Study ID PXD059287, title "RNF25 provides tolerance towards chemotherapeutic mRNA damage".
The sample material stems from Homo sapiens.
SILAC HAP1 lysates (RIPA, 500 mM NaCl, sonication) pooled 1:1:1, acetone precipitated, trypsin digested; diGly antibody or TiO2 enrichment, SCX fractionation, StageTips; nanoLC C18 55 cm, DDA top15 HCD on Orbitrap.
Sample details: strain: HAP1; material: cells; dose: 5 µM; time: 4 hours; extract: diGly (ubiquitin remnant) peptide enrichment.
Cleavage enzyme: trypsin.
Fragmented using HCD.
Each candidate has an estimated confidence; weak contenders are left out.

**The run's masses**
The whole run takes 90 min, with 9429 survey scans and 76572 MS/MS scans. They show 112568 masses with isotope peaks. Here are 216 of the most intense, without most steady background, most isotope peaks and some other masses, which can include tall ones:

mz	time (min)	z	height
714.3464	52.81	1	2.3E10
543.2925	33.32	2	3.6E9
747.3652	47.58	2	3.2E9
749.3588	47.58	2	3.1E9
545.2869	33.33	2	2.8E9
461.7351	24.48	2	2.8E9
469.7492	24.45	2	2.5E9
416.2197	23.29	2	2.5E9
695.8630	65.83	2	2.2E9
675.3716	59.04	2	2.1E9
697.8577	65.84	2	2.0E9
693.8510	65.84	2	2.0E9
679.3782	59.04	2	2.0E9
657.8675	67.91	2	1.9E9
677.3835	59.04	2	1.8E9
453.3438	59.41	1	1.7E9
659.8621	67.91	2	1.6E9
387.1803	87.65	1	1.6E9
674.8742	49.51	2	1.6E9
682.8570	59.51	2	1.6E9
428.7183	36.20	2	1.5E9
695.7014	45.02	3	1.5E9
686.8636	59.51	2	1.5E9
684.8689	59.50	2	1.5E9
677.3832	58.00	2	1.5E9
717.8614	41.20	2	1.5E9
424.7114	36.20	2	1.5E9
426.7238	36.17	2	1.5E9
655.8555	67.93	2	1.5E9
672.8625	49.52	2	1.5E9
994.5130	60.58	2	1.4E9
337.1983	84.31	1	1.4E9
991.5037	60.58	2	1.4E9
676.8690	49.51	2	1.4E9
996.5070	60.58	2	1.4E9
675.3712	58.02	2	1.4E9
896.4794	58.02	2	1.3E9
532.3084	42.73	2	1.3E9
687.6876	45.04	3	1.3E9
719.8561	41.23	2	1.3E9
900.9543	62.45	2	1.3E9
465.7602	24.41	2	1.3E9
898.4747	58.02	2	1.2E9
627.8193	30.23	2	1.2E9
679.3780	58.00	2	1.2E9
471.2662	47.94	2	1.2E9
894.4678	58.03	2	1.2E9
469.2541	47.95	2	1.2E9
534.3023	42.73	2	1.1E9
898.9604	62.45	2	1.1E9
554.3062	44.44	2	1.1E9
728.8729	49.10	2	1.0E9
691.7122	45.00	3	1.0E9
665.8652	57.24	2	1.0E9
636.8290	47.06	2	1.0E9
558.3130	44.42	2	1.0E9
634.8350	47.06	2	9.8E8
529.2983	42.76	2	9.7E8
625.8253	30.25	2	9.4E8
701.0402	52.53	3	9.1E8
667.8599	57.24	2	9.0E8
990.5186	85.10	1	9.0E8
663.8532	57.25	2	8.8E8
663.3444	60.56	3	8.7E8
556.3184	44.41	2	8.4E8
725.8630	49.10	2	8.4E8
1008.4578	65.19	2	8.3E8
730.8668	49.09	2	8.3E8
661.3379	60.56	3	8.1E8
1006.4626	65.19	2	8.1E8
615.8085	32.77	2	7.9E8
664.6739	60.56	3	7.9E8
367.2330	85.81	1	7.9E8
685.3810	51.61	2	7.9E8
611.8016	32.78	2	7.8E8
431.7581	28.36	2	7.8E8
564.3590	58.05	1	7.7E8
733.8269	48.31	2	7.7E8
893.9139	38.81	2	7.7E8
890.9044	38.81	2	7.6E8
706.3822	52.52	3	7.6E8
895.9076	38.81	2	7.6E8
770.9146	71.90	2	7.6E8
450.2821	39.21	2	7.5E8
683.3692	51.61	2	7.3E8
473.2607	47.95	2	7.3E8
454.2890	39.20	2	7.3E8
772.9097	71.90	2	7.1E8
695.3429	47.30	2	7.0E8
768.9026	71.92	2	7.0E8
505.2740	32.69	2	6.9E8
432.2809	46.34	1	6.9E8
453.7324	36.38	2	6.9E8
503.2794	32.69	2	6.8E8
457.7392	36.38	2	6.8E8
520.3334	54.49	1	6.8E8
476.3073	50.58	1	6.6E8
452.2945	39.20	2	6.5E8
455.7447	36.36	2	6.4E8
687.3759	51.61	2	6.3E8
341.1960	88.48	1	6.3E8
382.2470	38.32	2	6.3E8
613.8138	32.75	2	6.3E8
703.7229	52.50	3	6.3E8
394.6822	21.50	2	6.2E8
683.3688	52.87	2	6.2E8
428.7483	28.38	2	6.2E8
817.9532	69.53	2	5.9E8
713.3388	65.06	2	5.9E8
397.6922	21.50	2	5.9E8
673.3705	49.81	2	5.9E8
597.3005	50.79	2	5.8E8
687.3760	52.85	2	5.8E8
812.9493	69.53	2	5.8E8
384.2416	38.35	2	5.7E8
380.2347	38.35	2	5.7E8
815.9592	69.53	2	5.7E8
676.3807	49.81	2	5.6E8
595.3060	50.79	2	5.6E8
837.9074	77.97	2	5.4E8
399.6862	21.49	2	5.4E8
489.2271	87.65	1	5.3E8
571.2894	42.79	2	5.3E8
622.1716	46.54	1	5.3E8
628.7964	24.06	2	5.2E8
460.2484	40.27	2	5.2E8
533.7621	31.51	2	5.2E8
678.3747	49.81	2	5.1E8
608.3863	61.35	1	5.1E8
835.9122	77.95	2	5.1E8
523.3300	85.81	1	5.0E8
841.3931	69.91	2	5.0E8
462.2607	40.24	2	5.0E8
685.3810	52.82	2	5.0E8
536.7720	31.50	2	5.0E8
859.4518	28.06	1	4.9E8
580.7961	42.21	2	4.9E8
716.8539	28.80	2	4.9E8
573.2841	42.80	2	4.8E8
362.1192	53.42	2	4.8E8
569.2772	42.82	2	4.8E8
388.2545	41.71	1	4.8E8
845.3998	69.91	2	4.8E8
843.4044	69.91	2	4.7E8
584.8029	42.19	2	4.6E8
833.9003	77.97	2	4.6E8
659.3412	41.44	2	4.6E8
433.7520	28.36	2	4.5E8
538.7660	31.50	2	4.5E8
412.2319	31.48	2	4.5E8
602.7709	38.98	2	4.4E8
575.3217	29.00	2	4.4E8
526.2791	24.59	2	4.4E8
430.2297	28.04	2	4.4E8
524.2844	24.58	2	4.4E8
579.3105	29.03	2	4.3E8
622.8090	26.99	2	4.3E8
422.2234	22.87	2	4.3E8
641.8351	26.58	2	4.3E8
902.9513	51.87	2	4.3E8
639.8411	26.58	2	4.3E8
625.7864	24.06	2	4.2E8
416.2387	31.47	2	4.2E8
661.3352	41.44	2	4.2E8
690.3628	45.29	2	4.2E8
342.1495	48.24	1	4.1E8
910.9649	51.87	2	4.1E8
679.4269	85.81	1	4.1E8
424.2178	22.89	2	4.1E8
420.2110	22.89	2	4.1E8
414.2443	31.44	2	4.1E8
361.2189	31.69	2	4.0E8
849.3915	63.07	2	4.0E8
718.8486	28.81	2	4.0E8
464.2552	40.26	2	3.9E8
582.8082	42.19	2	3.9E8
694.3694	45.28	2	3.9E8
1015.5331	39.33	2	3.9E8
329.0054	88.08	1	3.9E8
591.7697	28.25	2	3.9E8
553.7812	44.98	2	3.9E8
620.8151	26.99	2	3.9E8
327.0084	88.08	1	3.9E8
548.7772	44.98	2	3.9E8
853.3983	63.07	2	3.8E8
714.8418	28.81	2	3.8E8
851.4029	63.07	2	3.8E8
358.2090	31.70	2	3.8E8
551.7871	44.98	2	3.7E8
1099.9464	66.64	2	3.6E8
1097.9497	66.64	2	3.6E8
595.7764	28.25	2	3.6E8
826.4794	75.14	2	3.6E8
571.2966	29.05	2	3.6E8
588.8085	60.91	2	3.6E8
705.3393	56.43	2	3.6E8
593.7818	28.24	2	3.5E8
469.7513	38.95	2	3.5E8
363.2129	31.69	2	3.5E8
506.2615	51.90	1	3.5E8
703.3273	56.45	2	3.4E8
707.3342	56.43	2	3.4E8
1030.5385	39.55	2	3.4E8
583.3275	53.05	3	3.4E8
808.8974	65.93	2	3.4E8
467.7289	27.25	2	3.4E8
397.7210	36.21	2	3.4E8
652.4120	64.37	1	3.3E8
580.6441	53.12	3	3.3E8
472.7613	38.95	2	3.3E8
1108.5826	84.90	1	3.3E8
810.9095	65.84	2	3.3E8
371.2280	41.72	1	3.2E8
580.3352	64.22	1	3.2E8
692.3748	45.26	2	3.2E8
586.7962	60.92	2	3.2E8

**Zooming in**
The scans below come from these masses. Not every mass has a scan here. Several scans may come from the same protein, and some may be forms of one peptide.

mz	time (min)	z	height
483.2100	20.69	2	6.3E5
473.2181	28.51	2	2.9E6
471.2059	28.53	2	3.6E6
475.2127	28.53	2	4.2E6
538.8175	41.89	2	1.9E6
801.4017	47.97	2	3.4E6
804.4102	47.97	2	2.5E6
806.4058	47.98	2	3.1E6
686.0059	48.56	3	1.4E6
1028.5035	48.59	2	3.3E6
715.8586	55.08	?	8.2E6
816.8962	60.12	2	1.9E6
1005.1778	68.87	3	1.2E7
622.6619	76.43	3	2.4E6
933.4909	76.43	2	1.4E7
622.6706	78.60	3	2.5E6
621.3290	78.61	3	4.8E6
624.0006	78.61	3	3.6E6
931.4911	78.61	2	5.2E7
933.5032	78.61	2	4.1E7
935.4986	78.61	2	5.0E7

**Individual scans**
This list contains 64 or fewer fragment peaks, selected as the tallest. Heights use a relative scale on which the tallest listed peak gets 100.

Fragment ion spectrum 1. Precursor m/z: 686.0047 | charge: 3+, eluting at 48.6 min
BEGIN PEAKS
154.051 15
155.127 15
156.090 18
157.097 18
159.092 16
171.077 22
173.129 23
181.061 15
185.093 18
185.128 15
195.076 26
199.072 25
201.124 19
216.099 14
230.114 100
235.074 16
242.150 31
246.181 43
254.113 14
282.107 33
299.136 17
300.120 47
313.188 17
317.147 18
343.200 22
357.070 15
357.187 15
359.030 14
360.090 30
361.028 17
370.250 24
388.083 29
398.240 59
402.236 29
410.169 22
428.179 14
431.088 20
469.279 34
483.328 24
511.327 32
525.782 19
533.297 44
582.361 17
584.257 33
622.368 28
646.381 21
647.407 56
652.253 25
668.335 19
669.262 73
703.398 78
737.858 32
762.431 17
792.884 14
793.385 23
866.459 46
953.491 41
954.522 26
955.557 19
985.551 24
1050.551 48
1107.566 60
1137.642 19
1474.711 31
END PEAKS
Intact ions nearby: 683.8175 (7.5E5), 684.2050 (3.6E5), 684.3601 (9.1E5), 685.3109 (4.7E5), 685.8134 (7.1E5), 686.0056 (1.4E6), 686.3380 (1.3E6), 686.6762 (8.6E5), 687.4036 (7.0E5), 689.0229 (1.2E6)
Suggested sequence: (ac)-SSTQFNK(gg)GPSYGLSAEVK
Reliability: 90%
Protein: Calponin-2 (CNN2, Q99439)
Peak labels: {"199.072": "b2-H2O+", "246.181": "y2+", "299.136": "int STQ-H2O", "300.120": "b3-H2O+", "317.147": "int STQ", "343.200": "y7-H2O++", "428.179": "b4-H2O+", "525.782": "y10++", "533.297": "y5+", "646.381": "y6+", "703.398": "y7+", "866.459": "y8+", "953.491": "y9+", "1050.551": "y10+", "1107.566": "y11+"}

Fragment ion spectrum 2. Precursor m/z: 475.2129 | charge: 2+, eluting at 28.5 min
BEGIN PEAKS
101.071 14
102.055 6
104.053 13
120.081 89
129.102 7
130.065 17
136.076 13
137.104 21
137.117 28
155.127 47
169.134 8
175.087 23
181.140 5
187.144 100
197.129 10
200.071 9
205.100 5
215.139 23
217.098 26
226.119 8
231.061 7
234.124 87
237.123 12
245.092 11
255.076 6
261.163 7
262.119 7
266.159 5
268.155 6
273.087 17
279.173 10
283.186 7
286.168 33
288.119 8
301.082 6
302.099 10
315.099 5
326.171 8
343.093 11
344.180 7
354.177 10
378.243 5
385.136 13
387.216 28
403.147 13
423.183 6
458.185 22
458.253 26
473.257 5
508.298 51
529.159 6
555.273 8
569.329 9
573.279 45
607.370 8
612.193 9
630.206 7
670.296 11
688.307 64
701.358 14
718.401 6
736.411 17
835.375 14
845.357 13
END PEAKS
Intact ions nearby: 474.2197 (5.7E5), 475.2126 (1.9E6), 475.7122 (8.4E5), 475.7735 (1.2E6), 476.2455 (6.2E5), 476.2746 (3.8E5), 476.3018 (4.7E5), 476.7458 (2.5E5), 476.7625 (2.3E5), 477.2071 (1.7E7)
Suggested sequence: NFDDATMK(+8)
Reliability: 99%
Protein: Calponin-2 (CNN2, Q99439)
Peak labels: {"104.053": "Imm-M", "120.081": "Imm-F", "137.117": "y1-H2O+", "155.127": "y1+", "231.061": "int DD", "234.124": "a2+", "245.092": "b2-NH3+", "262.119": "b2+", "268.155": "y2-H2O+", "286.168": "y2+", "288.119": "int DAT", "302.099": "int DDA", "387.216": "y3+", "403.147": "int DDAT", "458.253": "y4+", "555.273": "y5-H2O+", "573.279": "y5+", "670.296": "y6-H2O+", "688.307": "y6+", "835.375": "y7+"}

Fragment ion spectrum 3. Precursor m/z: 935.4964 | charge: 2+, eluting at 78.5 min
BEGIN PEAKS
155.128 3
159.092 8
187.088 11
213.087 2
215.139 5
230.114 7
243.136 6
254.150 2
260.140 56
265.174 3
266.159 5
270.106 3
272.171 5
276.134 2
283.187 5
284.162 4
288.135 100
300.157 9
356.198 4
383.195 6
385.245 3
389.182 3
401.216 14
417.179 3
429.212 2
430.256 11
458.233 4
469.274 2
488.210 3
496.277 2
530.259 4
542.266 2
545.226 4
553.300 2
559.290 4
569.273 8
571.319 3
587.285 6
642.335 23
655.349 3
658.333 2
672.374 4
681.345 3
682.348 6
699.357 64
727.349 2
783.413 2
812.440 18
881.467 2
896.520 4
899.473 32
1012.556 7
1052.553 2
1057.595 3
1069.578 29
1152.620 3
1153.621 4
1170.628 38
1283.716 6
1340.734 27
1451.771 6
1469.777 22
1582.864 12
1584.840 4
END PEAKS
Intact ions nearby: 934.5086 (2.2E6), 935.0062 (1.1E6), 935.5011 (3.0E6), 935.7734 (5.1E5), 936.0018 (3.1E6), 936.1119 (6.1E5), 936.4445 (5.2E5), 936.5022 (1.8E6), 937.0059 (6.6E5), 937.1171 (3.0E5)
Suggested sequence: TWIEGLTGLSIGPDFQK(+8)
Reliability: 99%
Protein: Calponin-2 (CNN2, Q99439)
Peak labels: {"155.128": "y1+", "159.092": "Imm-W", "213.087": "int PD", "215.139": "int LT", "243.136": "int IE", "260.140": "a2+", "265.174": "y2-H2O+", "266.159": "y2-NH3+", "276.134": "int FQ", "283.187": "y2+", "288.135": "b2+", "300.157": "int IEG", "383.195": "int IGPD", "385.245": "int LTGL", "401.216": "b3+", "417.179": "int GPDF", "429.212": "int WIE", "430.256": "y3+", "530.259": "b4+", "559.290": "a5+", "569.273": "b5-H2O+", "587.285": "b5+", "642.335": "y5+", "681.345": "y6-H2O+", "699.357": "y6+", "783.413": "b7-H2O+", "812.440": "y7+", "881.467": "y8-H2O+", "899.473": "y8+", "1012.556": "y9+", "1052.553": "y10-NH3+", "1069.578": "y10+", "1152.620": "y11-H2O+", "1153.621": "b11-H2O+", "1170.628": "y11+", "1283.716": "y12+", "1340.734": "y13+", "1451.771": "y14-H2O+", "1469.777": "y14+", "1582.864": "y15+"}

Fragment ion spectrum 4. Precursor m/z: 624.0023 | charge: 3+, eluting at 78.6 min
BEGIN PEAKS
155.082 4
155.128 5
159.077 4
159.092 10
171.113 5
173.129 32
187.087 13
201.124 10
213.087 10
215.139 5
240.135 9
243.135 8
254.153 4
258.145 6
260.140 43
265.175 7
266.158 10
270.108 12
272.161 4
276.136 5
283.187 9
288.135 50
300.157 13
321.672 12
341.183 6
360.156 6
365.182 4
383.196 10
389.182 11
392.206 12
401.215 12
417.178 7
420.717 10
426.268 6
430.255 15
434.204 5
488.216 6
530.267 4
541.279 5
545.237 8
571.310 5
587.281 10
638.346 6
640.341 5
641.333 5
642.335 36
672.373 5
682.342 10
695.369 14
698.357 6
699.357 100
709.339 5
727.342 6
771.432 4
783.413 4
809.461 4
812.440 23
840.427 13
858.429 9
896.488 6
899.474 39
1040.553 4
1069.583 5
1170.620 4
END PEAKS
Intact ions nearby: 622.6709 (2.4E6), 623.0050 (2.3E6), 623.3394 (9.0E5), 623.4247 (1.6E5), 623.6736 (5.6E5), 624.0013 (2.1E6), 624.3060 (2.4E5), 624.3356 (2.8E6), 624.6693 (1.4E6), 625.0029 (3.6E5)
Same neutral mass as scan 3, at another charge and at about the same time. The peaks in common include that scan's y2+, y3+, y5+, y6+, y7+, y8+, y10+ and y11+.
Suggested sequence: TWIEGLTGLSIGPDFQK(+8)
Reliability: 99%
Protein: Calponin-2 (CNN2, Q99439)
Peak labels: {"155.082": "int GP", "155.128": "y1+", "159.077": "int TG", "159.092": "Imm-W", "171.113": "int GL", "173.129": "int LS-CO", "201.124": "int LS", "213.087": "int PD", "215.139": "int LT", "240.135": "int GLS-H2O", "243.135": "int IE", "254.153": "int GLT-H2O", "258.145": "int GLS", "260.140": "a2+", "265.175": "y2-H2O+", "266.158": "y2-NH3+", "270.108": "int GPD", "272.161": "int GLT", "276.136": "int FQ", "283.187": "y2+", "288.135": "b2+", "300.157": "int IEG", "321.672": "y5++", "360.156": "int PDF", "383.196": "int IGPD", "401.215": "b3+", "417.178": "int GPDF", "430.255": "y3+", "488.216": "int PDFQ", "530.267": "b4+", "587.281": "b5+", "642.335": "y5+", "699.357": "y6+", "783.413": "b7-H2O+", "812.440": "y7+", "840.427": "b8-H2O+", "858.429": "b8+", "899.474": "y8+", "1040.553": "b10-H2O+", "1069.583": "y10+", "1170.620": "y11+"}

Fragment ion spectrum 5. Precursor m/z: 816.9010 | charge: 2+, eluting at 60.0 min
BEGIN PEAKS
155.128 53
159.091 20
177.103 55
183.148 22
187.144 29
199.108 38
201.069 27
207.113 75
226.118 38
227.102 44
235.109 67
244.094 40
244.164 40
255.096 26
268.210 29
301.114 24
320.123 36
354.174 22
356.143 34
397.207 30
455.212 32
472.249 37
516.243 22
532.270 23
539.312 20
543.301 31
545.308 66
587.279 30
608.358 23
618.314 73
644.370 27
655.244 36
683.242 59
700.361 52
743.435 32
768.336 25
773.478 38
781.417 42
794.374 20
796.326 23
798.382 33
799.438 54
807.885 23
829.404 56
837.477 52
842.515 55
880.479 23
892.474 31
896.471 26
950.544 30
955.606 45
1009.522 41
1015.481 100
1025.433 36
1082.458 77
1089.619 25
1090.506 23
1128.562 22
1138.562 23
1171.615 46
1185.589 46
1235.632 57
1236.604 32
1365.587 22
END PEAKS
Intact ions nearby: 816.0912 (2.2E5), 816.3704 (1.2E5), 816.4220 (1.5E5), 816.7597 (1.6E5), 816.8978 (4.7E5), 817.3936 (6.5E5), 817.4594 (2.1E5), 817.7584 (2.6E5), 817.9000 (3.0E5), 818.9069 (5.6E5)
Suggested sequence: C[+125.0477]TTDHISAAGPWLK[+8.0142]
Reliability: 65%
Protein: Aconitate hydratase, mitochondrial (ACO2, Q99798), if the peptide is right
Peak labels: {"155.128": "y1+", "159.091": "Imm-W", "201.069": "a1+", "268.210": "y2+", "608.358": "y5+", "655.244": "a5+", "683.242": "b5+", "768.336": "a6+", "796.326": "b6+", "807.885": "parent-H2O++", "837.477": "y8+", "950.544": "y9+", "1025.433": "b9+", "1082.458": "b10+", "1365.587": "b12+"}

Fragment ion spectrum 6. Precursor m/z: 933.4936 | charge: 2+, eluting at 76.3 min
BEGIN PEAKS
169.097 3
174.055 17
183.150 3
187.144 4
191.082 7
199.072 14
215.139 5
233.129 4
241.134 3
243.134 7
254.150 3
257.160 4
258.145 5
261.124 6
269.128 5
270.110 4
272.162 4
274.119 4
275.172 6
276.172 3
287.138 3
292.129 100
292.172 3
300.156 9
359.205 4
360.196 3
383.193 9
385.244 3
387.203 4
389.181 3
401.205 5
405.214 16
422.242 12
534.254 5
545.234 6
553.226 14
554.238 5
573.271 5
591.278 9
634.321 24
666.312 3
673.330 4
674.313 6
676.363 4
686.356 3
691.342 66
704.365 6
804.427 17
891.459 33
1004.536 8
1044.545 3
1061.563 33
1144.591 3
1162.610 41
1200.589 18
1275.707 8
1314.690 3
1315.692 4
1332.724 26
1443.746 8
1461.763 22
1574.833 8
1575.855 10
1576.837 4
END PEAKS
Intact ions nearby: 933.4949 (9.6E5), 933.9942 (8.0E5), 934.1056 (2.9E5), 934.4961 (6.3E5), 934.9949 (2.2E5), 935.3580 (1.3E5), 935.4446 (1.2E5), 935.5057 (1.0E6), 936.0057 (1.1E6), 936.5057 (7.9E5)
Suggested sequence: TW(kyn)IEGLTGLSIGPDFQK
Reliability: 90%
Protein: Calponin-2 (CNN2, Q99439)
Peak labels: {"187.144": "int LT-CO", "215.139": "int LT", "243.134": "int IE", "254.150": "int GLT-H2O", "257.160": "y2-H2O+", "258.145": "y2-NH3+", "270.110": "int GPD", "272.162": "int GLT", "274.119": "b2-H2O+", "275.172": "y2+", "292.129": "b2+", "300.156": "int IEG", "383.193": "int IGPD", "385.244": "int LTGL", "387.203": "b3-H2O+", "401.205": "int EGLT", "405.214": "b3+", "422.242": "y3+", "534.254": "b4+", "573.271": "b5-H2O+", "591.278": "b5+", "634.321": "y5+", "673.330": "y6-H2O+", "674.313": "y6-NH3+", "676.363": "a6+", "686.356": "b6-H2O+", "691.342": "y6+", "704.365": "b6+", "804.427": "y7+", "891.459": "y8+", "1004.536": "y9+", "1044.545": "b10-H2O+", "1061.563": "y10+", "1162.610": "y11+", "1275.707": "y12+", "1315.692": "y13-NH3+", "1332.724": "y13+", "1443.746": "y14-H2O+", "1461.763": "y14+", "1574.833": "y15+"}

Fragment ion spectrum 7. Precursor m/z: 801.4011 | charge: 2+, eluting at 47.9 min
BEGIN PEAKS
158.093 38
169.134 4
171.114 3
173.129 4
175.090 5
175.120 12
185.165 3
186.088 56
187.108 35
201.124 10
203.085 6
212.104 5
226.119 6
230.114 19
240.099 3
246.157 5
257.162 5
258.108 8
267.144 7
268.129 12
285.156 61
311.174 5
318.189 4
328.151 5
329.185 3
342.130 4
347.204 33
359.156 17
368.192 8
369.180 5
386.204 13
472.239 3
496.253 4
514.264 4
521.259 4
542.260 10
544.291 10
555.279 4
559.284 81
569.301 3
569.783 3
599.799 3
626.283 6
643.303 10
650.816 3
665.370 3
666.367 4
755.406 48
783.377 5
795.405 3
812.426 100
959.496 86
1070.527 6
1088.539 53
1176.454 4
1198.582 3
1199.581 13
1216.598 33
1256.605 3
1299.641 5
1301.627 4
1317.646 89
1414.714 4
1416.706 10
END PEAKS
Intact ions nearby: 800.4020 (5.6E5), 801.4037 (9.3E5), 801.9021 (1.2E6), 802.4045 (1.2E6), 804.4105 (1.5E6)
Suggested sequence: NAVTQEFGPVPDTAR
Reliability: 99%
Protein: Aconitate hydratase, mitochondrial (ACO2, Q99798)
Peak labels: {"158.093": "a2+", "171.114": "int AV", "173.129": "int VT-CO", "175.120": "y1+", "186.088": "b2+", "201.124": "int VT", "212.104": "int TQ-H2O", "230.114": "int TQ", "240.099": "int QE-H2O", "246.157": "y2+", "257.162": "a3+", "258.108": "int QE", "267.144": "b3-H2O+", "268.129": "b3-NH3+", "285.156": "b3+", "311.174": "int VTQ-H2O", "329.185": "int VTQ", "347.204": "y3+", "359.156": "int TQE", "368.192": "b4-H2O+", "369.180": "b4-NH3+", "386.204": "b4+", "496.253": "b5-H2O+", "514.264": "b5+", "542.260": "y5-NH3+", "559.284": "y5+", "599.799": "y11-H2O++", "626.283": "b6-NH3+", "643.303": "b6+", "650.816": "y12-NH3++", "755.406": "y7+", "795.405": "y8-NH3+", "812.426": "y8+", "959.496": "y9+", "1070.527": "y10-H2O+", "1088.539": "y10+", "1198.582": "y11-H2O+", "1199.581": "y11-NH3+", "1216.598": "y11+", "1299.641": "y12-H2O+", "1317.646": "y12+", "1416.706": "y13+"}

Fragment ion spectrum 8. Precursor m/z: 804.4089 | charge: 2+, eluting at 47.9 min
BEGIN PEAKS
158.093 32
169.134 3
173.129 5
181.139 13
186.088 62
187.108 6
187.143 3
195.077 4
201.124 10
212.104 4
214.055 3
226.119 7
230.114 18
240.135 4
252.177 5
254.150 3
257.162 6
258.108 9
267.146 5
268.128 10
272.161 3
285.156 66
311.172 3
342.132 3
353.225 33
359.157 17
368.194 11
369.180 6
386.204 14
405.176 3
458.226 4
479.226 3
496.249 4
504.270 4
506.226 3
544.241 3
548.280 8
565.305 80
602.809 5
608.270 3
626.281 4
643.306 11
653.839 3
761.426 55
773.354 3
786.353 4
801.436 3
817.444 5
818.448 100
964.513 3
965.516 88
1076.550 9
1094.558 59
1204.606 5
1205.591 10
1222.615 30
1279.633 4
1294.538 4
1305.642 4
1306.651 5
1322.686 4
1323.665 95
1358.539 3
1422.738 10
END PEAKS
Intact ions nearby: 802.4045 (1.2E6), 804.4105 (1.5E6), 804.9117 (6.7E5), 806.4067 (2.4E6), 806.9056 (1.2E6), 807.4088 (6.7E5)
Compared with scan 7, this peptide measures about 6.02 Da heavier. Recurring here: scan 7's b2+, b3+, b4+ and b6+. Shifted by that mass: that scan's y1+ to 181.139, y2+ to 252.177, y3+ to 353.225, y5+ to 565.305, y7+ to 761.426.
Suggested sequence: NAVTQEFGPVPDTAR(+6)
Reliability: 99%
Protein: Aconitate hydratase, mitochondrial (ACO2, Q99798)
Peak labels: {"158.093": "a2+", "173.129": "int VT-CO", "181.139": "y1+", "186.088": "b2+", "201.124": "int VT", "212.104": "int TQ-H2O", "230.114": "int TQ", "252.177": "y2+", "254.150": "int GPV", "257.162": "a3+", "258.108": "int QE", "267.146": "b3-H2O+", "268.128": "b3-NH3+", "272.161": "int AVT", "285.156": "b3+", "353.225": "y3+", "359.157": "int TQE", "368.194": "b4-H2O+", "369.180": "b4-NH3+", "386.204": "b4+", "405.176": "int QEF", "458.226": "int VTQE", "496.249": "b5-H2O+", "506.226": "int TQEF", "548.280": "y5-NH3+", "565.305": "y5+", "602.809": "y11-H2O++", "626.281": "b6-NH3+", "643.306": "b6+", "761.426": "y7+", "773.354": "b7-NH3+", "818.448": "y8+", "965.516": "y9+", "1076.550": "y10-H2O+", "1094.558": "y10+", "1204.606": "y11-H2O+", "1205.591": "y11-NH3+", "1222.615": "y11+", "1323.665": "y12+", "1422.738": "y13+"}

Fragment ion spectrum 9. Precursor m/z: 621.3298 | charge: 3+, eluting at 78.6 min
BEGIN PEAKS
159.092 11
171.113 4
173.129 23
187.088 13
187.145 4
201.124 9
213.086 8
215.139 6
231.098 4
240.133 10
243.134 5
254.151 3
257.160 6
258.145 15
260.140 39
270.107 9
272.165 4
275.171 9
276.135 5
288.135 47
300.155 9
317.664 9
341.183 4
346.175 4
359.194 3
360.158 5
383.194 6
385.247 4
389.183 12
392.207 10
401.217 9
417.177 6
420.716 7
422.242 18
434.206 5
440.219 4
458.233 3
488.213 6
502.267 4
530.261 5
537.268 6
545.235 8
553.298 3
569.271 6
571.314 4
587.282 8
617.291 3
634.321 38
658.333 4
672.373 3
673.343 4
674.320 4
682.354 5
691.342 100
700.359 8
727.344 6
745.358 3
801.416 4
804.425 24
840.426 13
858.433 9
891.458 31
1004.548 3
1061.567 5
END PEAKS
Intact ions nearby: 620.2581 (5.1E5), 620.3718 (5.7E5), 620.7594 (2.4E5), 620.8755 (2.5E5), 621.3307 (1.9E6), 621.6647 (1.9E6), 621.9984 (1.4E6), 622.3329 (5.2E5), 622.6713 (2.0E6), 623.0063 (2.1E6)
Compared with scan 6, this peptide measures about 4.01 Da lighter. Shared peaks include scan 6's y2+, y3+, y5+, y6+, y7+, y8+, y9+ and y10+. Moved by the same mass: scan 6's b3+ to 401.217, b4+ to 530.261, b5+ to 587.282.
Suggested sequence: TWIEGLTGLSIGPDFQK
Reliability: 99%
Protein: Calponin-2 (CNN2, Q99439)
Peak labels: {"159.092": "Imm-W", "171.113": "int GL", "173.129": "int LS-CO", "187.145": "int LT-CO", "201.124": "int LS", "213.086": "int PD", "215.139": "int LT", "243.134": "int IE", "257.160": "y2-H2O+", "258.145": "y2-NH3+", "260.140": "a2+", "270.107": "int GPD", "275.171": "y2+", "276.135": "int FQ", "288.135": "b2+", "300.155": "int IEG", "317.664": "y5++", "346.175": "y6++", "359.194": "int TGLS", "360.158": "int PDF", "383.194": "int IGPD", "385.247": "int LTGL", "401.217": "b3+", "417.177": "int GPDF", "422.242": "y3+", "488.213": "int PDFQ", "502.267": "a4+", "530.261": "b4+", "537.268": "y4+", "569.271": "b5-H2O+", "587.282": "b5+", "617.291": "y5-NH3+", "634.321": "y5+", "674.320": "y6-NH3+", "682.354": "b6-H2O+", "691.342": "y6+", "801.416": "b7+", "804.425": "y7+", "840.426": "b8-H2O+", "858.433": "b8+", "891.458": "y8+", "1004.548": "y9+", "1061.567": "y10+"}

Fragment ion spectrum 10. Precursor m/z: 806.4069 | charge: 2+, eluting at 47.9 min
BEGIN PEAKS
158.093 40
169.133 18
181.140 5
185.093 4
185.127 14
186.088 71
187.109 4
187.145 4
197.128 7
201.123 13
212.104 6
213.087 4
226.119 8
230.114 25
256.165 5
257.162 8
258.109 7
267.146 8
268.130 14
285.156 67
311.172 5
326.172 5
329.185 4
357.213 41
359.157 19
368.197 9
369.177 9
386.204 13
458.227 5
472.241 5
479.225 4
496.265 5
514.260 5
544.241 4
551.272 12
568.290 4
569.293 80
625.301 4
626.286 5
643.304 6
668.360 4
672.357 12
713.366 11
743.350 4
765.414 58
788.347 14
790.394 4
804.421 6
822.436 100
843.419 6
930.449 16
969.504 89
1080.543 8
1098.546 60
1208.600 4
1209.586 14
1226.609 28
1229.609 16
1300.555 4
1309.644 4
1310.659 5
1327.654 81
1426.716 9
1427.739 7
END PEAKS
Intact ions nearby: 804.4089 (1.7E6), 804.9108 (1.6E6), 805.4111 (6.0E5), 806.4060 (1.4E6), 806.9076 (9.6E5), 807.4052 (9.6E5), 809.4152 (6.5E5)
Relative to scan 7, the neutral mass is about 10.01 Da heavier. Recurring here: that scan's b2+, b3+, b4+, b5+ and b6+. Shifted by that mass: scan 7's y1+ to 185.127, y2+ to 256.165, y3+ to 357.213, y5+ to 569.293, y7+ to 765.414.
Suggested sequence: NAVTQEFGPVPDTAR(+10)
Reliability: 99%
Protein: Aconitate hydratase, mitochondrial (ACO2, Q99798)
Peak labels: {"158.093": "a2+", "169.133": "int PV-CO", "185.093": "int PD-CO", "185.127": "y1+", "186.088": "b2+", "197.128": "int PV", "201.123": "int VT", "212.104": "int TQ-H2O", "213.087": "int PD", "230.114": "int TQ", "256.165": "y2+", "257.162": "a3+", "258.109": "int QE", "267.146": "b3-H2O+", "268.130": "b3-NH3+", "285.156": "b3+", "311.172": "int VTQ-H2O", "329.185": "int VTQ", "357.213": "y3+", "359.157": "int TQE", "368.197": "b4-H2O+", "369.177": "b4-NH3+", "386.204": "b4+", "458.227": "int VTQE", "472.241": "y4+", "514.260": "b5+", "569.293": "y5+", "625.301": "b6-H2O+", "643.304": "b6+", "668.360": "y6+", "765.414": "y7+", "804.421": "y8-H2O+", "822.436": "y8+", "969.504": "y9+", "1080.543": "y10-H2O+", "1098.546": "y10+", "1208.600": "y11-H2O+", "1209.586": "y11-NH3+", "1226.609": "y11+", "1309.644": "y12-H2O+", "1310.659": "y12-H2O+ 13C", "1327.654": "y12+", "1426.716": "y13+"}

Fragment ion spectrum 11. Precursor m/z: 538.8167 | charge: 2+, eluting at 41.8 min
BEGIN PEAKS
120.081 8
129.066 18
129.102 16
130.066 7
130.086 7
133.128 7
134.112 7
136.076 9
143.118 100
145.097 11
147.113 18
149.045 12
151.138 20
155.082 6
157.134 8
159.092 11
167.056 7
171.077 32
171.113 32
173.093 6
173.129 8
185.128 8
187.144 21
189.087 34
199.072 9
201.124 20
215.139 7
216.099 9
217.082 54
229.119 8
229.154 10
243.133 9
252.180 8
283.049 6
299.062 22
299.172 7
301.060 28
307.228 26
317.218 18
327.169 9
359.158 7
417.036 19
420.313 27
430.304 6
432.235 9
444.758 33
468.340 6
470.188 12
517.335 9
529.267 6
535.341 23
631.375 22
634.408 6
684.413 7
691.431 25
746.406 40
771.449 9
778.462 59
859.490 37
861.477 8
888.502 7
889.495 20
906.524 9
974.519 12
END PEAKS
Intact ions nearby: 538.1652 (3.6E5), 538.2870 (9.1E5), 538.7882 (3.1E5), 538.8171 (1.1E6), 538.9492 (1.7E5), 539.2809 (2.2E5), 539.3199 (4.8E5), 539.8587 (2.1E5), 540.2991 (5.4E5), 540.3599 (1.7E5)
Suggested sequence: GLQSGVDIGVK(+4)
Reliability: 99%
Protein: Calponin-2 (CNN2, Q99439)
Peak labels: {"133.128": "y1-H2O+", "134.112": "y1-NH3+", "143.118": "a2+", "151.138": "y1+", "171.113": "b2+", "299.172": "b3+", "307.228": "y3+", "359.158": "int SGVD", "420.313": "y4+", "444.758": "y9-H2O++", "535.341": "y5+", "634.408": "y6+", "691.431": "y7+", "778.462": "y8+", "889.495": "y9-NH3+", "906.524": "y9+"}

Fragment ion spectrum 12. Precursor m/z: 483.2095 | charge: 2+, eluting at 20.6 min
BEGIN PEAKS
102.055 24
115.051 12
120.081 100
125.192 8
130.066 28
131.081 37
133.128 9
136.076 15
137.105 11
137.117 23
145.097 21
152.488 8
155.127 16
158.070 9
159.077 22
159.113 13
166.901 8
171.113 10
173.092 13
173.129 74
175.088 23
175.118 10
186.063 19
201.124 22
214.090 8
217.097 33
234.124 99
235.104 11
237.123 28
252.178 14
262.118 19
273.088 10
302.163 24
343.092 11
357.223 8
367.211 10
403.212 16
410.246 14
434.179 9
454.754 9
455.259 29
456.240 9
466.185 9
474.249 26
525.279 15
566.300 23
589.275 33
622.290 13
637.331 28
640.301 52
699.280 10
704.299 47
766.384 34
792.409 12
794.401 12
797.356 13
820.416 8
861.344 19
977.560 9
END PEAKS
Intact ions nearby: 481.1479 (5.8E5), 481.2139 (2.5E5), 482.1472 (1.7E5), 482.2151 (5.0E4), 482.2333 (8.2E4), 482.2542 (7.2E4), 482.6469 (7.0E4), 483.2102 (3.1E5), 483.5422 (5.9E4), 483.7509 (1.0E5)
Against scan 2, the neutral mass is about 15.99 Da heavier. The peaks in common include that scan's b2+ and y1+. Shifted by that mass: that scan's y2+ to 302.163, y3+ to 403.212, y4+ to 474.249, y5+ to 589.275, y6+ to 704.299.
Suggested sequence: NFDDATM(ox)K(+8)
Reliability: 99%
Protein: Calponin-2 (CNN2, Q99439)
Peak labels: {"120.081": "Imm-F", "137.117": "y1-H2O+", "155.127": "y1+", "234.124": "a2+", "262.118": "b2+", "302.163": "y2+", "403.212": "y3+", "456.240": "y4-H2O+", "474.249": "y4+", "525.279": "y5-CH4SO+", "589.275": "y5+", "640.301": "y6-CH4SO+", "704.299": "y6+"}

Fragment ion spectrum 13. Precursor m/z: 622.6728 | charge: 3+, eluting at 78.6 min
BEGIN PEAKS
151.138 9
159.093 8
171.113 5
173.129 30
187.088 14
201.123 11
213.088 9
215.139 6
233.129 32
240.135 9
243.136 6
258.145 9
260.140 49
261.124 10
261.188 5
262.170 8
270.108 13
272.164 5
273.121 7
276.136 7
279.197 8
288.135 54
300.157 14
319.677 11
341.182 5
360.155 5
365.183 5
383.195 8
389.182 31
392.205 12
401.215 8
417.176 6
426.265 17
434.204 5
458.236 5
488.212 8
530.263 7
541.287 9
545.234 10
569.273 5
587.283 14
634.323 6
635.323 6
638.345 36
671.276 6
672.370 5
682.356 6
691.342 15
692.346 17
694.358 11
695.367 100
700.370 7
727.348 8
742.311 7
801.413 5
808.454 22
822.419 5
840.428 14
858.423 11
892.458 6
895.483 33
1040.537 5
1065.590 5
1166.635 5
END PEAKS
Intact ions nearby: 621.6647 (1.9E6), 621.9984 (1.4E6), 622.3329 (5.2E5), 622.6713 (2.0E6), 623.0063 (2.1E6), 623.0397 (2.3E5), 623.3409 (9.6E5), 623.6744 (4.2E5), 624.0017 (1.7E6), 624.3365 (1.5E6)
Against scan 9, this peptide measures about 4.03 Da heavier. The peaks in common include scan 9's b2+, b3+, b4+, b5+ and b7+. Shifted by that mass, divided by the ion's charge: that scan's y2+ to 279.197, y3+ to 426.265, y4+ to 541.287, y5+ to 638.345, y5++ to 319.677.
Suggested sequence: TWIEGLTGLSIGPDFQK(+4)
Reliability: 99%
Protein: Calponin-2 (CNN2, Q99439)
Peak labels: {"151.138": "y1+", "159.093": "Imm-W", "171.113": "int GL", "173.129": "int LS-CO", "201.123": "int LS", "213.088": "int PD", "215.139": "int LT", "240.135": "int GLS-H2O", "243.136": "int IE", "258.145": "int GLS", "260.140": "a2+", "261.188": "y2-H2O+", "262.170": "y2-NH3+", "270.108": "int GPD", "276.136": "int FQ", "279.197": "y2+", "288.135": "b2+", "300.157": "int IEG", "319.677": "y5++", "360.155": "int PDF", "383.195": "int IGPD", "401.215": "b3+", "417.176": "int GPDF", "426.265": "y3+", "488.212": "int PDFQ", "530.263": "b4+", "541.287": "y4+", "569.273": "b5-H2O+", "587.283": "b5+", "638.345": "y5+", "672.370": "a6+", "682.356": "b6-H2O+", "695.367": "y6+", "700.370": "b6+", "801.413": "b7+", "808.454": "y7+", "840.428": "b8-H2O+", "895.483": "y8+", "1040.537": "b10-H2O+", "1065.590": "y10+", "1166.635": "y11+"}

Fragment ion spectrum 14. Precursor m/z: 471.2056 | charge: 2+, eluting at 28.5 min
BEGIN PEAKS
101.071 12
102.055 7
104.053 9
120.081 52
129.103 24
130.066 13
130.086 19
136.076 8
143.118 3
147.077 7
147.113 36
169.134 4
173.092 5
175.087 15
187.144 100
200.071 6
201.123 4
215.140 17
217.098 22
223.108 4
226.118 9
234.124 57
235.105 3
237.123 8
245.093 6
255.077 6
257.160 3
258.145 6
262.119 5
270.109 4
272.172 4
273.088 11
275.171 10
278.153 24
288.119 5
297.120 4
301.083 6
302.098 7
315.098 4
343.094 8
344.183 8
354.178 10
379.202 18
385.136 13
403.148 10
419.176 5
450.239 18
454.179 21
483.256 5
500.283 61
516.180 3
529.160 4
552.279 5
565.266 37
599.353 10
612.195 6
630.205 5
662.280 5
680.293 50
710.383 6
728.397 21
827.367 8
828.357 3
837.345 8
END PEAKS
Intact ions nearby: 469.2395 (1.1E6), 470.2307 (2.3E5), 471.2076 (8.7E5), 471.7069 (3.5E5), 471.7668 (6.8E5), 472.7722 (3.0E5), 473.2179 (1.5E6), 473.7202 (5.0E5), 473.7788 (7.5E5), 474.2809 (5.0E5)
Compared with scan 2, this peptide measures about 8.01 Da lighter. Recurring here: scan 2's b2+. Moved by the same mass: that scan's y1+ to 147.113, y2+ to 278.153, y3+ to 379.202, y4+ to 450.239, y5+ to 565.266.
Suggested sequence: NFDDATMK
Reliability: 99%
Protein: Calponin-2 (CNN2, Q99439)
Peak labels: {"104.053": "Imm-M", "120.081": "Imm-F", "129.103": "y1-H2O+", "130.086": "y1-NH3+", "147.113": "y1+", "234.124": "a2+", "245.093": "b2-NH3+", "262.119": "b2+", "270.109": "int DAT-H2O", "278.153": "y2+", "288.119": "int DAT", "302.098": "int DDA", "379.202": "y3+", "403.148": "int DDAT", "450.239": "y4+", "565.266": "y5+", "662.280": "y6-H2O+", "680.293": "y6+", "827.367": "y7+"}

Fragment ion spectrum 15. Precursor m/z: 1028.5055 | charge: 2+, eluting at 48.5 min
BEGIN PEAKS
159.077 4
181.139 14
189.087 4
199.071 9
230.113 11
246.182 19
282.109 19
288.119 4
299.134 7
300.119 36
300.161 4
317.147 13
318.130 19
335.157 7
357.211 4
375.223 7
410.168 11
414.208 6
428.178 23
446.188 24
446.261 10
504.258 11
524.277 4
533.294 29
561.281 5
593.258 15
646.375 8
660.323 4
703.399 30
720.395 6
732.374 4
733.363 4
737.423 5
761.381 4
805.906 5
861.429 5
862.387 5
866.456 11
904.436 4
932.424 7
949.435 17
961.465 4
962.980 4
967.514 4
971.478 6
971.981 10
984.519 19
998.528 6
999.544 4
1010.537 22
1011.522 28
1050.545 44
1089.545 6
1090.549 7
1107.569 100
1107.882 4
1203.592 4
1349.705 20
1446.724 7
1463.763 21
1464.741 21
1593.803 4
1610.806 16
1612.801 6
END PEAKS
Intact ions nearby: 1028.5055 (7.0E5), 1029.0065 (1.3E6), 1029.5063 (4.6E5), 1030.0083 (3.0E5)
Same neutral mass as scan 1, in a different charge state and at about the same time. The peaks in common include that scan's y2+, y5+, y6+, y7+, y8+, y10+ and y11+.
Suggested sequence: (ac)-SSTQFNK(gg)GPSYGLSAEVK
Reliability: 99%
Protein: Calponin-2 (CNN2, Q99439)
Peak labels: {"159.077": "int SA", "189.087": "a2+", "199.071": "b2-H2O+", "230.113": "int TQ", "246.182": "y2+", "288.119": "int SAE", "299.134": "int STQ-H2O", "300.119": "b3-H2O+", "317.147": "int STQ", "318.130": "b3+", "357.211": "y3-H2O+", "375.223": "y3+", "414.208": "int NK(gg)G", "428.178": "b4-H2O+", "446.188": "b4+", "446.261": "y4+", "504.258": "int FNK(gg)", "533.294": "y5+", "561.281": "int FNK(gg)G", "593.258": "b5+", "646.375": "y6+", "703.399": "y7+", "732.374": "y13++", "805.906": "y14++", "861.429": "y15-NH3++", "866.456": "y8+", "949.435": "b7+", "1050.545": "y10+", "1089.545": "y11-H2O+", "1090.549": "y11-NH3+", "1107.569": "y11+", "1349.705": "y12+", "1446.724": "y13-NH3+", "1463.763": "y13+", "1593.803": "y14-NH3+", "1610.806": "y14+"}

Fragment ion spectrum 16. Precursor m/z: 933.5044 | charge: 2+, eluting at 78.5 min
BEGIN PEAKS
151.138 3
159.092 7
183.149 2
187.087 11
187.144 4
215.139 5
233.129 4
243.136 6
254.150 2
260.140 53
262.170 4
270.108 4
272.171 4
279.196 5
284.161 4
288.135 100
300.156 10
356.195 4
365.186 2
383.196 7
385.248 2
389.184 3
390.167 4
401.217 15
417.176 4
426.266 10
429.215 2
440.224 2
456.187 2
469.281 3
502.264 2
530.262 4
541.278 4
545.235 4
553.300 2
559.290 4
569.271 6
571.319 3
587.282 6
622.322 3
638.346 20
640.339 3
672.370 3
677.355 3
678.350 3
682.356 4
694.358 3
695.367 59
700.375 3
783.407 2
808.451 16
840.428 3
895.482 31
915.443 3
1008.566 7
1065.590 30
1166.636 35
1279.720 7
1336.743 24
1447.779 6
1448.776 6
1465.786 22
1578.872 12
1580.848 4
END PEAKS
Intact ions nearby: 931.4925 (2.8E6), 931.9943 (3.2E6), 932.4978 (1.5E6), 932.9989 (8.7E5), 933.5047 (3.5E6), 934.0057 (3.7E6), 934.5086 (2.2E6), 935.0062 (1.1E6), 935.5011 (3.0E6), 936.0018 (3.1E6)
The same neutral mass as scan 13, at another charge and at about the same time. Shared peaks include scan 13's y2+, y3+, y5+, y6+, y7+, y8+, y10+ and y11+.
Suggested sequence: TWIEGLTGLSIGPDFQK(+4)
Reliability: 99%
Protein: Calponin-2 (CNN2, Q99439)
Peak labels: {"151.138": "y1+", "159.092": "Imm-W", "187.144": "int LT-CO", "215.139": "int LT", "243.136": "int IE", "260.140": "a2+", "262.170": "y2-NH3+", "270.108": "int GPD", "279.196": "y2+", "288.135": "b2+", "300.156": "int IEG", "383.196": "int IGPD", "385.248": "int LTGL", "401.217": "b3+", "417.176": "int GPDF", "426.266": "y3+", "429.215": "int WIE", "502.264": "a4+", "530.262": "b4+", "559.290": "a5+", "569.271": "b5-H2O+", "587.282": "b5+", "638.346": "y5+", "677.355": "y6-H2O+", "682.356": "b6-H2O+", "695.367": "y6+", "783.407": "b7-H2O+", "808.451": "y7+", "840.428": "b8-H2O+", "895.482": "y8+", "1008.566": "y9+", "1065.590": "y10+", "1166.636": "y11+", "1279.720": "y12+", "1336.743": "y13+", "1447.779": "y14-H2O+", "1448.776": "y14-H2O+ 13C", "1465.786": "y14+", "1578.872": "y15+"}

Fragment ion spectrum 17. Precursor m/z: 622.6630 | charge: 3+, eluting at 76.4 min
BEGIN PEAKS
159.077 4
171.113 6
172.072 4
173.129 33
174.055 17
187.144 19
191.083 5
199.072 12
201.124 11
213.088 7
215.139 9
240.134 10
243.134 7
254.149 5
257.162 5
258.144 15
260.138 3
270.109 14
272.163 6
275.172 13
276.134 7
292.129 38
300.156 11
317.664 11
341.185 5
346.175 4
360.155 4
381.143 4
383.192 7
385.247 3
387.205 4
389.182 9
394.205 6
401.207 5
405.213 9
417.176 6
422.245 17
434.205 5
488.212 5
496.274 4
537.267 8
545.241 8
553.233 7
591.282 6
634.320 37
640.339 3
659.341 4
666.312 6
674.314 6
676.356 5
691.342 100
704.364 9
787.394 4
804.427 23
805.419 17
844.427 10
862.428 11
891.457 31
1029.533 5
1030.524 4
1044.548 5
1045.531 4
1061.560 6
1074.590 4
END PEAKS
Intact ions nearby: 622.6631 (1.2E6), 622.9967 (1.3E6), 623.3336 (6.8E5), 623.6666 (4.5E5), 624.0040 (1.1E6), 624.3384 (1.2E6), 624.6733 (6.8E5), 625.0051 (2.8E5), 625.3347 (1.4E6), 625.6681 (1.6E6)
Same neutral mass as scan 6, in a different charge state and at about the same time. Shared peaks include that scan's b6+, y2+, y3+, y5+, y6+, y7+, y8+ and y10+.
Suggested sequence: TW(kyn)IEGLTGLSIGPDFQK
Reliability: 90%
Protein: Calponin-2 (CNN2, Q99439)
Peak labels: {"159.077": "int TG", "171.113": "int GL", "173.129": "int LS-CO", "187.144": "int LT-CO", "201.124": "int LS", "213.088": "int PD", "215.139": "int LT", "243.134": "int IE", "254.149": "int GLT-H2O", "257.162": "y2-H2O+", "258.144": "y2-NH3+", "270.109": "int GPD", "272.163": "int GLT", "275.172": "y2+", "276.134": "int FQ", "292.129": "b2+", "300.156": "int IEG", "317.664": "y5++", "346.175": "y6++", "360.155": "int PDF", "383.192": "int IGPD", "385.247": "int LTGL", "387.205": "b3-H2O+", "394.205": "y7-NH3++", "405.213": "b3+", "417.176": "int GPDF", "422.245": "y3+", "488.212": "int PDFQ", "537.267": "y4+", "591.282": "b5+", "634.320": "y5+", "674.314": "y6-NH3+", "691.342": "y6+", "704.364": "b6+", "787.394": "b7-H2O+", "804.427": "y7+", "844.427": "b8-H2O+", "862.428": "b8+", "891.457": "y8+", "1044.548": "b10-H2O+", "1061.560": "y10+"}

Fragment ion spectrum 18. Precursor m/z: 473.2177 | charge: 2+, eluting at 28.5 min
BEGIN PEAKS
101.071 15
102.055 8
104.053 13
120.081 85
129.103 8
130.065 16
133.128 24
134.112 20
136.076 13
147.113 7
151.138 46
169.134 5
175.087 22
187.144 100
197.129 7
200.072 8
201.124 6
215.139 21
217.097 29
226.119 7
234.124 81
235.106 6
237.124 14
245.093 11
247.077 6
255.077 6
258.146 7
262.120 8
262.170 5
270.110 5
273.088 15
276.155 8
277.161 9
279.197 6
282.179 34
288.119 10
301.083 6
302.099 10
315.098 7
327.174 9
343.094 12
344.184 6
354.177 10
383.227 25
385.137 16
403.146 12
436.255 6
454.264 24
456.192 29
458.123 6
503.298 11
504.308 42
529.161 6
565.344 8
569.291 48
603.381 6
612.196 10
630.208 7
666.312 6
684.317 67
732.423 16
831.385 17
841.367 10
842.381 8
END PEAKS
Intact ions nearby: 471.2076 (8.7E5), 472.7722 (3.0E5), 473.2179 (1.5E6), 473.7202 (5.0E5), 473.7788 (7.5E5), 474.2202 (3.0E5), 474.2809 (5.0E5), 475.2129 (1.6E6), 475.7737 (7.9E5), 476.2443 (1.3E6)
Compared with scan 14, this peptide measures about 4.02 Da heavier. Recurring here: scan 14's b2+. Shifted by that mass: that scan's y1+ to 151.138, y2+ to 282.179, y3+ to 383.227, y4+ to 454.264, y5+ to 569.291.
Suggested sequence: NFDDATMK(+4)
Reliability: 99%
Protein: Calponin-2 (CNN2, Q99439)
Peak labels: {"104.053": "Imm-M", "120.081": "Imm-F", "133.128": "y1-H2O+", "134.112": "y1-NH3+", "151.138": "y1+", "234.124": "a2+", "245.093": "b2-NH3+", "262.120": "b2+", "270.110": "int DAT-H2O", "282.179": "y2+", "288.119": "int DAT", "302.099": "int DDA", "383.227": "y3+", "403.146": "int DDAT", "436.255": "y4-H2O+", "454.264": "y4+", "569.291": "y5+", "666.312": "y6-H2O+", "684.317": "y6+", "831.385": "y7+"}

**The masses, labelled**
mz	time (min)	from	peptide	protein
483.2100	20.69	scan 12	NFDDATM(ox)K(+8)	CNN2
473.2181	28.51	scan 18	NFDDATMK(+4)	CNN2
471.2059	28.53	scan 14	NFDDATMK	CNN2
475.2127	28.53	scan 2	NFDDATMK(+8)	CNN2
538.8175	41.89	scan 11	GLQSGVDIGVK(+4)	CNN2
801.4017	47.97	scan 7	NAVTQEFGPVPDTAR	ACO2
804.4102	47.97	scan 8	NAVTQEFGPVPDTAR(+6)	ACO2
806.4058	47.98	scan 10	NAVTQEFGPVPDTAR(+10)	ACO2
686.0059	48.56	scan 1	(ac)-SSTQFNK(gg)GPSYGLSAEVK	CNN2
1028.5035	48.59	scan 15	(ac)-SSTQFNK(gg)GPSYGLSAEVK	CNN2
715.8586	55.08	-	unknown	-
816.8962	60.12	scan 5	C[+125.0477]TTDHISAAGPWLK[+8.0142] (uncertain)	ACO2, if the peptide is right
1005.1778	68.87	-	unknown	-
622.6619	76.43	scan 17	TW(kyn)IEGLTGLSIGPDFQK	CNN2
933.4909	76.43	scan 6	TW(kyn)IEGLTGLSIGPDFQK	CNN2
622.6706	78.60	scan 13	TWIEGLTGLSIGPDFQK(+4)	CNN2
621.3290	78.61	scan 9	TWIEGLTGLSIGPDFQK	CNN2
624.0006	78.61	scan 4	TWIEGLTGLSIGPDFQK(+8)	CNN2
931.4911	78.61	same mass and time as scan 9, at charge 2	TWIEGLTGLSIGPDFQK	CNN2
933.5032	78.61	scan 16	TWIEGLTGLSIGPDFQK(+4)	CNN2
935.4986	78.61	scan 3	TWIEGLTGLSIGPDFQK(+8)	CNN2

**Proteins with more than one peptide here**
- Scans 1, 2, 3, 4, 6, 9, 11, 12, 13, 14, 15, 16, 17 and 18: 4 peptides of Calponin-2 (CNN2, Q99439). These scans cover residues 2-19, 36-52, 135-145 and 153-160 of its 309 residues.